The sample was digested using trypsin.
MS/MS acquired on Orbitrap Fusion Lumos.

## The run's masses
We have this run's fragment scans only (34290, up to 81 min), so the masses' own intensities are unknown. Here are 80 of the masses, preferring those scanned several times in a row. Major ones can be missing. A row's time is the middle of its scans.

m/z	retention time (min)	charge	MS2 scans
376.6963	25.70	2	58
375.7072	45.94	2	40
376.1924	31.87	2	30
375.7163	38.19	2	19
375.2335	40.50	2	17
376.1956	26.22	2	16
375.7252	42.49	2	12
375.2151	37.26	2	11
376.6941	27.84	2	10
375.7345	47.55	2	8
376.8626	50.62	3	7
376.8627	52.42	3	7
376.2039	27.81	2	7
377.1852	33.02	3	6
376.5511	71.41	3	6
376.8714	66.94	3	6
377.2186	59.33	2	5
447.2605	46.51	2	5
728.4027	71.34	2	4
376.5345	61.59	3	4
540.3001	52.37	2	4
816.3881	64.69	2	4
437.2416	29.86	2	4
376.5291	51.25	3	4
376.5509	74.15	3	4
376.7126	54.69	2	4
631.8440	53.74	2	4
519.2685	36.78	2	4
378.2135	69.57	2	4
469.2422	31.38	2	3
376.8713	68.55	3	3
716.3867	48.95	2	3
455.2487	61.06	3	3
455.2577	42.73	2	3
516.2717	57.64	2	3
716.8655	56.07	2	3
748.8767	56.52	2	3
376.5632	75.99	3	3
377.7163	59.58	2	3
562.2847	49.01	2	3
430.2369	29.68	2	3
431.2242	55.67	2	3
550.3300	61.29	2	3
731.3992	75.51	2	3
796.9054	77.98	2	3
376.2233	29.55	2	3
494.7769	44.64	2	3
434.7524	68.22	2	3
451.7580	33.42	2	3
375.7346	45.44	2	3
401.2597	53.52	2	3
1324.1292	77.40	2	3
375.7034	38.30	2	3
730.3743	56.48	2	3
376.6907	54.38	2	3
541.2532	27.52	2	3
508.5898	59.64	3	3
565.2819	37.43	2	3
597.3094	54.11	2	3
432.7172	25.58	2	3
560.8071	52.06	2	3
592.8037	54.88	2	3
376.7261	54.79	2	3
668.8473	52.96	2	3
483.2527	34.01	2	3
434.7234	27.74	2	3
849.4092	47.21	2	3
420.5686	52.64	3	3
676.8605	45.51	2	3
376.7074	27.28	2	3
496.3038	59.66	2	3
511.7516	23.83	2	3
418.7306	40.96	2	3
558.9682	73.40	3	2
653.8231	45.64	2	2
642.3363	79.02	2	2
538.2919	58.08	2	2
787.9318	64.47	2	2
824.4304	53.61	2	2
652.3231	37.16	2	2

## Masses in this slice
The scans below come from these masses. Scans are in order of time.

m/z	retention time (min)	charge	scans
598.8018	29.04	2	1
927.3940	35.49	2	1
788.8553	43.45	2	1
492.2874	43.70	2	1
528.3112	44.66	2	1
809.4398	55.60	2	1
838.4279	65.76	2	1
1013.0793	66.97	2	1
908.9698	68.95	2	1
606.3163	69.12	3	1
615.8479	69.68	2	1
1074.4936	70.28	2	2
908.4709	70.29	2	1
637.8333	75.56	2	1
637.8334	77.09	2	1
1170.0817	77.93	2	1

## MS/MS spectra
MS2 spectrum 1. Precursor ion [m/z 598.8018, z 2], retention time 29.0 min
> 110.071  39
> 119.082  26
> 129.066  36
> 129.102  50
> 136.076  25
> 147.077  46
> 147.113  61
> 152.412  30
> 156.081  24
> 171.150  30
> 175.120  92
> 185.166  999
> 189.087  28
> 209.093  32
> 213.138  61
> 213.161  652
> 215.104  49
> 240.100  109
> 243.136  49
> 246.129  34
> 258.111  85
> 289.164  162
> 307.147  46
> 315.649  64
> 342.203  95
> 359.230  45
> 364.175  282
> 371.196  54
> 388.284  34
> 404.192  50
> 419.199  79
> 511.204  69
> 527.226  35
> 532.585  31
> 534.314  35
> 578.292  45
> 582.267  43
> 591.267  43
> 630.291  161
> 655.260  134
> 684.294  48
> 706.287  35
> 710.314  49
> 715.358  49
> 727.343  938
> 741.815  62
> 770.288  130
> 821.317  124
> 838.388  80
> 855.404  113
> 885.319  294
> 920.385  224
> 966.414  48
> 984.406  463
Top hit: VLEQPPEDNR 0.99
Peak assignments: 175.120 -> y(1); 185.166 -> a(2); 213.161 -> b(2); 240.100 -> internal EQ-H2O; 243.136 -> internal LE; 258.111 -> internal EQ; 289.164 -> y(2); 315.649 -> y(5)(2+); 342.203 -> b(3); 364.175 -> y(6)(2+); 371.196 -> internal LEQ; 404.192 -> y(3); 419.199 -> y(7)-H2O(2+); 630.291 -> y(5); 710.314 -> y(6)-NH3; 727.343 -> y(6); 855.404 -> y(7)

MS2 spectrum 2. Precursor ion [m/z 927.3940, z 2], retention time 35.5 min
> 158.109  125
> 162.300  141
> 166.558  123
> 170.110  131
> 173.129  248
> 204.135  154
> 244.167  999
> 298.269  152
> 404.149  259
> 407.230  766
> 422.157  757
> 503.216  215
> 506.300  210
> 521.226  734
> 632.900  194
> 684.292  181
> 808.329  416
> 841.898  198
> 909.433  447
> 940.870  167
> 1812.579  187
Top hit: not identified

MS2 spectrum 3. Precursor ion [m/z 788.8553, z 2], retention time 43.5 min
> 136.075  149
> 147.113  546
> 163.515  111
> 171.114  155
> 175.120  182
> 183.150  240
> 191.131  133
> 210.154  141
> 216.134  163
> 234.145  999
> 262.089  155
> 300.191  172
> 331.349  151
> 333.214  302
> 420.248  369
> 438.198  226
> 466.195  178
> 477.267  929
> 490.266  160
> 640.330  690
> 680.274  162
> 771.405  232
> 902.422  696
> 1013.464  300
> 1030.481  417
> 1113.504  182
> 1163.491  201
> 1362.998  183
Top hit: LGDNM[Oxidation]QDFYGSVSK 0.99
Peak assignments: 136.075 -> imm(Y); 147.113 -> y(1); 171.114 -> b(2); 216.134 -> y(2)-H2O; 234.145 -> y(2); 333.214 -> y(3); 420.248 -> y(4); 477.267 -> y(5); 640.330 -> y(6); 902.422 -> y(8); 1013.464 -> y(9)-NH3; 1030.481 -> y(9)

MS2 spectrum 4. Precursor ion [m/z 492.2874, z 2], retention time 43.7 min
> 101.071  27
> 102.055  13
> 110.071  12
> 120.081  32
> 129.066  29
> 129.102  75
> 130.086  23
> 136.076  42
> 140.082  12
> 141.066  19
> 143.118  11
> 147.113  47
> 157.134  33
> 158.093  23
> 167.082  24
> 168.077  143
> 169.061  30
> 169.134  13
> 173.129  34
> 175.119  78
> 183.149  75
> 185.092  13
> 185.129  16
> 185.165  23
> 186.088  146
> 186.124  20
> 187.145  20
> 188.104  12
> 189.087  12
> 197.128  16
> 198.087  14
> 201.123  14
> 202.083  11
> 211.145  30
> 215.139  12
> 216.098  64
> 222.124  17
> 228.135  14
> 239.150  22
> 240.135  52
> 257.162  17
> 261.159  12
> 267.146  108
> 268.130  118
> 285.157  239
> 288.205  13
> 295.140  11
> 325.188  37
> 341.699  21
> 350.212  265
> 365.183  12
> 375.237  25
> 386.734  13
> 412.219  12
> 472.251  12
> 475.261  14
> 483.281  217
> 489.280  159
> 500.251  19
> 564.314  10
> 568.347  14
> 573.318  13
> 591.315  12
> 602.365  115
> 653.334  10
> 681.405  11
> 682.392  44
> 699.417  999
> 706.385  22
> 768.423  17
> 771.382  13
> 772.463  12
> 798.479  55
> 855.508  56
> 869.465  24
Top hit: QGVPINSLR 0.50 or QGVPLNSLR 0.50
Peak assignments under the best match: 101.071 -> a(1); 158.093 -> a(2); 168.077 -> b(2)-H2O; 169.061 -> b(2)-NH3; 169.134 -> internal VP-CO; 173.129 -> internal SL-CO; 175.119 -> y(1); 183.149 -> internal PI-CO; 186.088 -> b(2); 197.128 -> internal VP; 201.123 -> internal SL; 202.083 -> internal NS; 211.145 -> internal PI; 228.135 -> internal IN; 257.162 -> a(3); 267.146 -> b(3)-H2O; 268.130 -> b(3)-NH3; 285.157 -> b(3); 288.205 -> y(2); 325.188 -> internal PIN; 341.699 -> y(6)-NH3(2+); 350.212 -> y(6)(2+); 365.183 -> b(4)-NH3; 375.237 -> y(3); 412.219 -> internal PINS; 472.251 -> y(4)-NH3; 483.281 -> precursor-H2O(2+); 489.280 -> y(4); 602.365 -> y(5); 681.405 -> y(6)-H2O; 682.392 -> y(6)-NH3; 699.417 -> y(6); 798.479 -> y(7); 855.508 -> y(8)

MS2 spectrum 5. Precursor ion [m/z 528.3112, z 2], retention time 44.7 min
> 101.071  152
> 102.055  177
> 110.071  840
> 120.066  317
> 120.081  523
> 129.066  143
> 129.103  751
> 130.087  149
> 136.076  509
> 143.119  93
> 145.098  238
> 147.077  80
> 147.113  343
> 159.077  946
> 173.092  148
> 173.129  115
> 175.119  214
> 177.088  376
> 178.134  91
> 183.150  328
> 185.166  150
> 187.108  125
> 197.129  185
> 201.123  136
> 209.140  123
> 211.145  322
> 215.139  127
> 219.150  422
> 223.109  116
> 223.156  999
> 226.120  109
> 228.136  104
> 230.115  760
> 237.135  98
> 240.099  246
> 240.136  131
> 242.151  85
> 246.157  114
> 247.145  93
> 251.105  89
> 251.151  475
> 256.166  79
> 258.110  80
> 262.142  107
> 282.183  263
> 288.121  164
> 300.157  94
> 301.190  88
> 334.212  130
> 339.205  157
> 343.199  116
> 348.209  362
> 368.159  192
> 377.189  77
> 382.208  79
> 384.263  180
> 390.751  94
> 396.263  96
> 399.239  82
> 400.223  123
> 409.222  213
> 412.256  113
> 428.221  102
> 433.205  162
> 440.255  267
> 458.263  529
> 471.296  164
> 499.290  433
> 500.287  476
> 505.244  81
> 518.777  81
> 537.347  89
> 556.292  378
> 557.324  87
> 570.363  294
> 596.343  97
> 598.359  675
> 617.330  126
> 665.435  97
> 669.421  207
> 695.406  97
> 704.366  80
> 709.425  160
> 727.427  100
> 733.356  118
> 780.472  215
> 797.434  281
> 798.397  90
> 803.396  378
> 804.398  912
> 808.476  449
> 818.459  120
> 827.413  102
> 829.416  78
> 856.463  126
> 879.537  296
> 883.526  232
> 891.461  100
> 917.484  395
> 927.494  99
Top hit: VDKGVVPLAGT 0.99
Peak assignments: 102.055 -> y(1)-H2O; 120.066 -> y(1); 159.077 -> y(2)-H2O; 177.088 -> y(2); 187.108 -> a(2); 230.115 -> y(3)-H2O; 242.151 -> internal LAG; 256.166 -> internal GVV; 282.183 -> internal PLA; 339.205 -> b(7)-H2O(2+); 343.199 -> b(3); 348.209 -> b(7)(2+); 382.208 -> b(4)-H2O; 384.263 -> internal KGVV; 400.223 -> b(4); 412.256 -> y(9)-H2O(2+); 440.255 -> y(5)-H2O; 458.263 -> y(5); 471.296 -> a(5); 499.290 -> b(5); 570.363 -> a(6); 598.359 -> b(6); 695.406 -> b(7); 879.537 -> b(9)

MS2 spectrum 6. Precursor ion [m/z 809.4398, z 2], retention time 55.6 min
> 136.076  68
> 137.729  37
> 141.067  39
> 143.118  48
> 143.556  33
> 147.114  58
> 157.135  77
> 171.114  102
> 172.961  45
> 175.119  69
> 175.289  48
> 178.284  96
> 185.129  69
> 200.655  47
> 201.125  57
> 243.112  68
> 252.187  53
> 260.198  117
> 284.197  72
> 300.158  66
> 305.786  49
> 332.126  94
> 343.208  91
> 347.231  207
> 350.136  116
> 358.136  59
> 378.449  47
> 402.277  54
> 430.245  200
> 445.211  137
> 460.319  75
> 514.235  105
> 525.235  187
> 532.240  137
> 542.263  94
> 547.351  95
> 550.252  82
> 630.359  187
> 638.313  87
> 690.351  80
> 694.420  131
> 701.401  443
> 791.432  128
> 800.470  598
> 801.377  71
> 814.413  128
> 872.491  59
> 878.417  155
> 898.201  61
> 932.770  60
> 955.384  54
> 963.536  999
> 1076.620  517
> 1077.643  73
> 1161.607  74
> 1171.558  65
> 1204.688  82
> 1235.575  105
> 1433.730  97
Top hit: ALDNQLYVGTISPAR 0.99
Peak assignments: 136.076 -> imm(Y); 157.135 -> a(2); 175.119 -> y(1); 185.129 -> b(2); 201.125 -> internal IS; 243.112 -> internal NQ; 300.158 -> b(3); 343.208 -> y(3); 358.136 -> internal DNQ; 430.245 -> y(4); 525.235 -> b(5)-NH3; 542.263 -> b(5); 701.401 -> y(7); 800.470 -> y(8); 801.377 -> b(7)-NH3; 963.536 -> y(9); 1076.620 -> y(10); 1204.688 -> y(11)

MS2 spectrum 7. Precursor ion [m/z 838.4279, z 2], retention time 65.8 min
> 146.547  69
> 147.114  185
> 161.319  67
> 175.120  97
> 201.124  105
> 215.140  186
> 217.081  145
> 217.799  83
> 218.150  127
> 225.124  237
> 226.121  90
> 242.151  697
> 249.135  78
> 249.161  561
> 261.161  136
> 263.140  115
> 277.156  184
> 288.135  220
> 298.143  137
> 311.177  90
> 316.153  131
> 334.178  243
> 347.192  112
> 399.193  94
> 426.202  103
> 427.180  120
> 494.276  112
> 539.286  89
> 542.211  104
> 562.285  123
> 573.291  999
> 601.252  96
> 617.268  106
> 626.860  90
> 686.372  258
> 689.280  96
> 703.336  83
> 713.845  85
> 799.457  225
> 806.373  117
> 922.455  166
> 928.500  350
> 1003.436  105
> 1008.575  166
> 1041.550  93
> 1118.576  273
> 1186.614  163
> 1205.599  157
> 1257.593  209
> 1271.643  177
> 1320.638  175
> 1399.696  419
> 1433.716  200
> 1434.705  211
Top hit: IYGADDIELLPEAQ[Deamidated]K 0.95
Peak assignments: 147.114 -> y(1); 249.161 -> a(2); 277.156 -> b(2); 298.143 -> internal PEA; 334.178 -> b(3); 347.192 -> y(3); 427.180 -> internal PEAQ[Deamidated]; 573.291 -> y(5); 686.372 -> y(6); 799.457 -> y(7); 928.500 -> y(8); 1271.643 -> y(11); 1399.696 -> y(13)

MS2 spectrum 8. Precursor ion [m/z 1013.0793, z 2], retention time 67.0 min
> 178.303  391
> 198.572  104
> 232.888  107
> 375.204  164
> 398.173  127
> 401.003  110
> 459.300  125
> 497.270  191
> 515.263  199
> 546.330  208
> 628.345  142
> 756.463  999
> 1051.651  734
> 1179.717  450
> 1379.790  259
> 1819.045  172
Top hit: FVQGTIAEGAPVVPISAQLK 0.90
Peak assignments: 375.204 -> b(3); 459.300 -> y(4); 497.270 -> internal PISAQ; 515.263 -> b(5)-H2O; 546.330 -> y(5); 628.345 -> b(6)-H2O; 756.463 -> y(7); 1051.651 -> y(10); 1179.717 -> y(12); 1379.790 -> y(14)

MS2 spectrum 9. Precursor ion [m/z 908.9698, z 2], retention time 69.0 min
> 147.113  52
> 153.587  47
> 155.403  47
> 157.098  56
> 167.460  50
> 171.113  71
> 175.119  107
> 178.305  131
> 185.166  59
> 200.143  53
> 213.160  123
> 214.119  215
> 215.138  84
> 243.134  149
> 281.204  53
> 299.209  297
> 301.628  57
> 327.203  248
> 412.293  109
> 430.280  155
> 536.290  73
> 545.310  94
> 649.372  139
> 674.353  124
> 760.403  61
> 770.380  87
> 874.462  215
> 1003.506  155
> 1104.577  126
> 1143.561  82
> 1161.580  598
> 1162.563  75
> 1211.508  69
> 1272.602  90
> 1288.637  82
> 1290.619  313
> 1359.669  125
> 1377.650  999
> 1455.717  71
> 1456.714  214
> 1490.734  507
Top hit: GVGIISDGNETVEDIAAR selected as M+1 0.90 or GVGIISDGN[Deamidated]ETVEDIAAR 0.10
Peak assignments under the best match: 157.098 -> b(2); 175.119 -> y(1); 214.119 -> b(3); 299.209 -> a(4); 327.203 -> b(4); 430.280 -> y(4); 545.310 -> y(5); 674.353 -> y(6); 874.462 -> y(8); 1003.506 -> y(9)

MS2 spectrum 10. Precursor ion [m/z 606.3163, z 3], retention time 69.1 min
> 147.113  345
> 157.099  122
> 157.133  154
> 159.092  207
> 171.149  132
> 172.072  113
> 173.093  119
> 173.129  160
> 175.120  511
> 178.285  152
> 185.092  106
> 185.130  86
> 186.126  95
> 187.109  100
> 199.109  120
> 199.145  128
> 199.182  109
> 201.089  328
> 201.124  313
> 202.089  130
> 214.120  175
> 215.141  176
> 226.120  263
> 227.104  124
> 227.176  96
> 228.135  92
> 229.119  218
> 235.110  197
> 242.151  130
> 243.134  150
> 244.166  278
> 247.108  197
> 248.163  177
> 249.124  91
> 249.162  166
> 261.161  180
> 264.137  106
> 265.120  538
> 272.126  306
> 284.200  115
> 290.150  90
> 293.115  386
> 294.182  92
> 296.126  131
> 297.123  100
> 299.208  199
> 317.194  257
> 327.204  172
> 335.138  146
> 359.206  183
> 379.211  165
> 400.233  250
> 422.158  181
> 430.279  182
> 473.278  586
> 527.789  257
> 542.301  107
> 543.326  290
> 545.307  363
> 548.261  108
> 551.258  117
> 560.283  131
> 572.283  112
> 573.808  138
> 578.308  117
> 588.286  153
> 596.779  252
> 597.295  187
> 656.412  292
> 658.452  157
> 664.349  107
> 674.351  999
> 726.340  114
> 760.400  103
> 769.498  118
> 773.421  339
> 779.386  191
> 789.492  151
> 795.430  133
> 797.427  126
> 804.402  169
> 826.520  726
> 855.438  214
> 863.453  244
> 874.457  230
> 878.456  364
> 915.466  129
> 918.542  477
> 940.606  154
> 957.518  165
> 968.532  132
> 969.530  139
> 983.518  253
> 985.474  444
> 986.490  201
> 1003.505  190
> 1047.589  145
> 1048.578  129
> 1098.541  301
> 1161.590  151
Top hit: GVGIISDGNETVEDIAAR selected as M+1 0.90 or GVGIISDGN[Deamidated]ETVEDIAAR 0.10
Peak assignments under the best match: 157.099 -> b(2); 175.120 -> y(1); 186.126 -> a(3); 214.120 -> b(3); 299.208 -> a(4); 317.194 -> y(3); 327.204 -> b(4); 430.279 -> y(4); 545.307 -> y(5); 674.351 -> y(6); 773.421 -> y(7); 874.457 -> y(8); 986.490 -> y(9)-NH3; 1003.505 -> y(9)

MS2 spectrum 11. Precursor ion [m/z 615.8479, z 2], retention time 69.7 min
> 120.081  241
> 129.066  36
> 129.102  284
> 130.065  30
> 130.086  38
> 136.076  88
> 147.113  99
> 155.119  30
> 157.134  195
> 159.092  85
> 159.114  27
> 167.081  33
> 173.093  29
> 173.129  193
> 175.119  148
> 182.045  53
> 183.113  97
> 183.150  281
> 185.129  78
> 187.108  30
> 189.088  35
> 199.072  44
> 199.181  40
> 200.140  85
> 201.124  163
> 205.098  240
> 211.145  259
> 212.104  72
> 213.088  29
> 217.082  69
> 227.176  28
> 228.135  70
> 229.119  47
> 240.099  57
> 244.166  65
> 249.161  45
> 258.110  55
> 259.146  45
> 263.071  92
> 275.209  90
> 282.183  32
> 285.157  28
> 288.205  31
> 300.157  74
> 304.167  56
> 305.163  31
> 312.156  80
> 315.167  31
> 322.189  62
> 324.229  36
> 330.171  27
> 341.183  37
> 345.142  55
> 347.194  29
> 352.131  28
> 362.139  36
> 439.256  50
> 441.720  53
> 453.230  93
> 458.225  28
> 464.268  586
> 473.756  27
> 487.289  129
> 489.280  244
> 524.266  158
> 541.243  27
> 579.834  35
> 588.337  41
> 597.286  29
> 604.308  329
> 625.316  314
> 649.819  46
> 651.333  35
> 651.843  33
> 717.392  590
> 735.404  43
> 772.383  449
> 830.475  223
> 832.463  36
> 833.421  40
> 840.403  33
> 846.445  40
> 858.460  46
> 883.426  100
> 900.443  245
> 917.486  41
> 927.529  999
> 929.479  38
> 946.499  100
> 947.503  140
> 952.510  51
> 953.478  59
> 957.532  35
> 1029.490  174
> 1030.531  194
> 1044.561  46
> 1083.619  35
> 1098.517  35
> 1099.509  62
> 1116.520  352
Top hit: FGVPLLDGGTVR 0.99
Peak assignments: 120.081 -> imm(F); 175.119 -> y(1); 205.098 -> b(2); 304.167 -> b(3); 315.167 -> internal GGTV; 324.229 -> internal PLL; 439.256 -> internal PLLD; 464.268 -> y(9)(2+); 489.280 -> y(5); 604.308 -> y(6); 717.392 -> y(7); 830.475 -> y(8); 927.529 -> y(9); 1083.619 -> y(11)

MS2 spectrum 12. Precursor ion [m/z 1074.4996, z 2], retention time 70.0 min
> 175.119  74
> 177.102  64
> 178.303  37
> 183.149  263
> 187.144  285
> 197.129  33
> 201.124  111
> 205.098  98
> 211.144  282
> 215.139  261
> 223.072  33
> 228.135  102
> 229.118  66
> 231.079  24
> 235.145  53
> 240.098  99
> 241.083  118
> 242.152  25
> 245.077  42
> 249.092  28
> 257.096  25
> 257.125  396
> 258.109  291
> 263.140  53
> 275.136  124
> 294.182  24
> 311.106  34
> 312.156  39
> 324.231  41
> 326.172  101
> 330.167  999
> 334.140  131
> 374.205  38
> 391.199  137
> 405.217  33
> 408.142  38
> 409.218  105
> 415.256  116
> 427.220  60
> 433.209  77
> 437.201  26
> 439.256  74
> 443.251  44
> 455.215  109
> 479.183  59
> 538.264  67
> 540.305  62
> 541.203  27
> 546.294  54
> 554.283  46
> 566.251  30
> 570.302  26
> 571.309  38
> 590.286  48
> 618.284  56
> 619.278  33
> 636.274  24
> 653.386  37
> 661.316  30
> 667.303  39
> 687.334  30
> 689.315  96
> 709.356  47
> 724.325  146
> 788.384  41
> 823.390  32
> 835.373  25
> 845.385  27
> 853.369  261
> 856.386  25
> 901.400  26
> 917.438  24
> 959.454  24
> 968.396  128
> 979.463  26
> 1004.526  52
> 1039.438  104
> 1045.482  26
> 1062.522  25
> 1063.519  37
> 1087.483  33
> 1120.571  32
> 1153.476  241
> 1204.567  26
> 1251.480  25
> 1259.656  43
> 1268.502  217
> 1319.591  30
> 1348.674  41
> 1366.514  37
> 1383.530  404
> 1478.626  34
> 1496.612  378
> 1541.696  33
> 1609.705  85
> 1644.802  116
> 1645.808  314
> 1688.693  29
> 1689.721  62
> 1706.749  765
Top hit: GFEVLYM[Oxidation]TEPIDEYAVQQ 0.90
Peak assignments: 177.102 -> a(2); 205.098 -> b(2); 257.125 -> y(2)-H2O; 258.109 -> y(2)-NH3; 275.136 -> y(2); 334.140 -> b(3); 374.205 -> y(3); 405.217 -> a(4); 433.209 -> b(4); 546.294 -> b(5); 709.356 -> b(6); 856.386 -> b(7); 1045.482 -> y(9)-NH3; 1062.522 -> y(9)

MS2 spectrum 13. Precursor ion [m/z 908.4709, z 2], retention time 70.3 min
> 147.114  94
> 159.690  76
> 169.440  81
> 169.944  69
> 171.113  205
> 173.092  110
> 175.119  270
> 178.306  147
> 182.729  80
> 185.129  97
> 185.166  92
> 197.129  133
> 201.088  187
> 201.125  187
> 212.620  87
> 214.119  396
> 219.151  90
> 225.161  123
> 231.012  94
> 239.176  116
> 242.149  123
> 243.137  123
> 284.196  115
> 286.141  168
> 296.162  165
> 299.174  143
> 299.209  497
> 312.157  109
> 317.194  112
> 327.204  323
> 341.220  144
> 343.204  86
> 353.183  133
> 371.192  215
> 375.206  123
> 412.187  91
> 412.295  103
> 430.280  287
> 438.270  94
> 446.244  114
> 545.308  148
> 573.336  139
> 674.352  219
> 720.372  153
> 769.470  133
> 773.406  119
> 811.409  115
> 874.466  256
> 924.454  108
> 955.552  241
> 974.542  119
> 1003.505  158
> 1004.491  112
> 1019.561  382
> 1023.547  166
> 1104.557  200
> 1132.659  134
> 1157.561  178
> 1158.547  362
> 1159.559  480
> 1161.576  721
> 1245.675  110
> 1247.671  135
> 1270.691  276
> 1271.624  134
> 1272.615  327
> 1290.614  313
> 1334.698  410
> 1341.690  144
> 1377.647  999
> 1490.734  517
Top hit: GVGIISDGNETVEDIAAR 0.90
Peak assignments: 175.119 -> y(1); 214.119 -> b(3); 299.209 -> a(4); 317.194 -> y(3); 327.204 -> b(4); 430.280 -> y(4); 545.308 -> y(5); 674.352 -> y(6); 773.406 -> y(7); 874.466 -> y(8); 924.454 -> b(10)-H2O; 1003.505 -> y(9); 1157.561 -> y(11)-NH3; 1271.624 -> b(13)

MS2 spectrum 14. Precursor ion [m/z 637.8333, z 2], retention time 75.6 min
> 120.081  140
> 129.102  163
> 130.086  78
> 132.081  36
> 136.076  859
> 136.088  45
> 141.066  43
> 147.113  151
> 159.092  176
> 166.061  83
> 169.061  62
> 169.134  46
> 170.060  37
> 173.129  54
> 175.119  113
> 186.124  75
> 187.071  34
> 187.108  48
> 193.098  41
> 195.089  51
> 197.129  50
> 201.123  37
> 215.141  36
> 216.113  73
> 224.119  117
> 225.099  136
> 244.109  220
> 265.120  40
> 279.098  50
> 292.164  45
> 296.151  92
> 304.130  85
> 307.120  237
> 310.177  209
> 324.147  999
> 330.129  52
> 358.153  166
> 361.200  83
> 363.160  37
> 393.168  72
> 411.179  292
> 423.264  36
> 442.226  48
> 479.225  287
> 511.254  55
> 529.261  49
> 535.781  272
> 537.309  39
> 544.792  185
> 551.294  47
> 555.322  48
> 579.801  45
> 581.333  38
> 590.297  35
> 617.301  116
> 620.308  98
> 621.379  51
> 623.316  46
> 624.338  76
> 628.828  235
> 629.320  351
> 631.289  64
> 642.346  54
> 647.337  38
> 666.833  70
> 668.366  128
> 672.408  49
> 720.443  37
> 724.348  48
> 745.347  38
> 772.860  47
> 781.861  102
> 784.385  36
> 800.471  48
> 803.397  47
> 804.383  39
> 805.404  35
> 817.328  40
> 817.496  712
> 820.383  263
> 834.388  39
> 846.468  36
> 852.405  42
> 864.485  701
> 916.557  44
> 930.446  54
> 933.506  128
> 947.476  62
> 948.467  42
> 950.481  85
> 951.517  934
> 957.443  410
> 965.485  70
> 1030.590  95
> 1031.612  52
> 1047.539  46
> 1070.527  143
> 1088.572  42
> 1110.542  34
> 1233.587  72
Top hit: WHSPVSGTIYK 0.99
Peak assignments: 129.102 -> y(1)-H2O; 130.086 -> y(1)-NH3; 136.076 -> imm(Y); 147.113 -> y(1); 159.092 -> imm(W); 169.134 -> internal PV-CO; 187.108 -> internal VS; 197.129 -> internal PV; 215.141 -> internal TI; 225.099 -> internal HS; 292.164 -> y(2)-H2O; 296.151 -> a(2); 310.177 -> y(2); 324.147 -> b(2); 393.168 -> b(3)-H2O; 411.179 -> b(3); 423.264 -> y(3); 535.781 -> y(10)-H2O(2+); 544.792 -> y(10)(2+); 581.333 -> y(5); 628.828 -> precursor-H2O(2+); 629.320 -> precursor-NH3(2+); 668.366 -> y(6); 834.388 -> b(8)-H2O; 846.468 -> y(8)-H2O; 852.405 -> b(8); 864.485 -> y(8); 933.506 -> y(9)-H2O; 947.476 -> b(9)-H2O; 951.517 -> y(9); 965.485 -> b(9); 1088.572 -> y(10); 1110.542 -> b(10)-H2O

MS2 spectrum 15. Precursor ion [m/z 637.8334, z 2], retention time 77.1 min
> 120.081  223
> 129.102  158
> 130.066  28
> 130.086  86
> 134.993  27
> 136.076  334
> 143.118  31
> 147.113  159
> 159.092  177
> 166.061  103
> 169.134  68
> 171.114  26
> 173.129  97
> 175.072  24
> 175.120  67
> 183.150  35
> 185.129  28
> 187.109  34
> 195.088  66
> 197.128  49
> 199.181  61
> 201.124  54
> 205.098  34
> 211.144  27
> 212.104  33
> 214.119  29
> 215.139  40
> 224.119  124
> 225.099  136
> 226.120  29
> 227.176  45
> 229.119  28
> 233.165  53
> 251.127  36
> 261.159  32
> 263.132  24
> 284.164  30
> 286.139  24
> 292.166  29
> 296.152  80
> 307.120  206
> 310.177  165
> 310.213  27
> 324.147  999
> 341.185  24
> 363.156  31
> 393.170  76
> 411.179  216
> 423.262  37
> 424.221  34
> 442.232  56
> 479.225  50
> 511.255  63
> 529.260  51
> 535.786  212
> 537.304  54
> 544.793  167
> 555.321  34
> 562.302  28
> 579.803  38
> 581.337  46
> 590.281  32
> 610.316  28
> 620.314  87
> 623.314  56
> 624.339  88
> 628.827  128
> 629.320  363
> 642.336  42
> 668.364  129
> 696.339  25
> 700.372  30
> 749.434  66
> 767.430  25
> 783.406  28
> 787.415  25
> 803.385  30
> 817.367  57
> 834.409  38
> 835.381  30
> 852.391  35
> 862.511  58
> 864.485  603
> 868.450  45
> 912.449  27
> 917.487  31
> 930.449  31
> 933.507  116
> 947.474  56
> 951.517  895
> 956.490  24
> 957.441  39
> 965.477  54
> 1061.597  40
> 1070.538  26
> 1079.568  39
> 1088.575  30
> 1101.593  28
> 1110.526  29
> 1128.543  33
Same precursor as scan 14, but 2 min later. Shared peaks include that scan's y(2), y(3), y(5), y(6), y(8), y(9), y(10) and y(10)(2+).
Top hit: WHSPVSGTIYK 0.99
Peak assignments: 129.102 -> y(1)-H2O; 130.086 -> y(1)-NH3; 136.076 -> imm(Y); 147.113 -> y(1); 159.092 -> imm(W); 169.134 -> internal PV-CO; 187.109 -> internal VS; 197.128 -> internal PV; 215.139 -> internal TI; 225.099 -> internal HS; 284.164 -> internal SPV; 292.166 -> y(2)-H2O; 296.152 -> a(2); 310.177 -> y(2); 324.147 -> b(2); 341.185 -> internal PVSG; 393.170 -> b(3)-H2O; 411.179 -> b(3); 423.262 -> y(3); 442.232 -> internal PVSGT; 535.786 -> y(10)-H2O(2+); 544.793 -> y(10)(2+); 581.337 -> y(5); 628.827 -> precursor-H2O(2+); 629.320 -> precursor-NH3(2+); 668.364 -> y(6); 767.430 -> y(7); 864.485 -> y(8); 933.507 -> y(9)-H2O; 947.474 -> b(9)-H2O; 951.517 -> y(9); 965.477 -> b(9); 1088.575 -> y(10); 1128.543 -> b(10)

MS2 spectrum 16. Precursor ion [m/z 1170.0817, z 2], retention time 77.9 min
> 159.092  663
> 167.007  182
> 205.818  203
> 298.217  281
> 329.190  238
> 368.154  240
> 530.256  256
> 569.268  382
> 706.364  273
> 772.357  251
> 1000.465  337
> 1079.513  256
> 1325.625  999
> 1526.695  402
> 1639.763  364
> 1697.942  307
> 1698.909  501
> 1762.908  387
Top hit: EIWTGILSNPDIVEDTDFFK 0.90
Peak assignments: 159.092 -> imm(W); 530.256 -> b(4); 569.268 -> b(5)-H2O; 772.357 -> y(6); 1000.465 -> y(8); 1325.625 -> y(11); 1526.695 -> y(13); 1639.763 -> y(14)

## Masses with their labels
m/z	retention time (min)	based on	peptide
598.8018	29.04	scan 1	VLEQPPEDNR
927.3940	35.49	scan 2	unlabelled
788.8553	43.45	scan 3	LGDNM[Oxidation]QDFYGSVSK
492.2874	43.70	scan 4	QGVPINSLR (I or L uncertain)
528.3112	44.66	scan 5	VDKGVVPLAGT
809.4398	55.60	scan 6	ALDNQLYVGTISPAR
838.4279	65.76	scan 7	IYGADDIELLPEAQ[Deamidated]K
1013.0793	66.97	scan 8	FVQGTIAEGAPVVPISAQLK
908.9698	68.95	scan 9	GVGIISDGNETVEDIAAR selected as M+1
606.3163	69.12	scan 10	GVGIISDGNETVEDIAAR selected as M+1
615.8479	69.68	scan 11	FGVPLLDGGTVR
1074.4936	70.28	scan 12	GFEVLYM[Oxidation]TEPIDEYAVQQ
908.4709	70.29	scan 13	GVGIISDGNETVEDIAAR
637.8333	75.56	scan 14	WHSPVSGTIYK
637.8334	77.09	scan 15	WHSPVSGTIYK
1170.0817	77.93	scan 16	EIWTGILSNPDIVEDTDFFK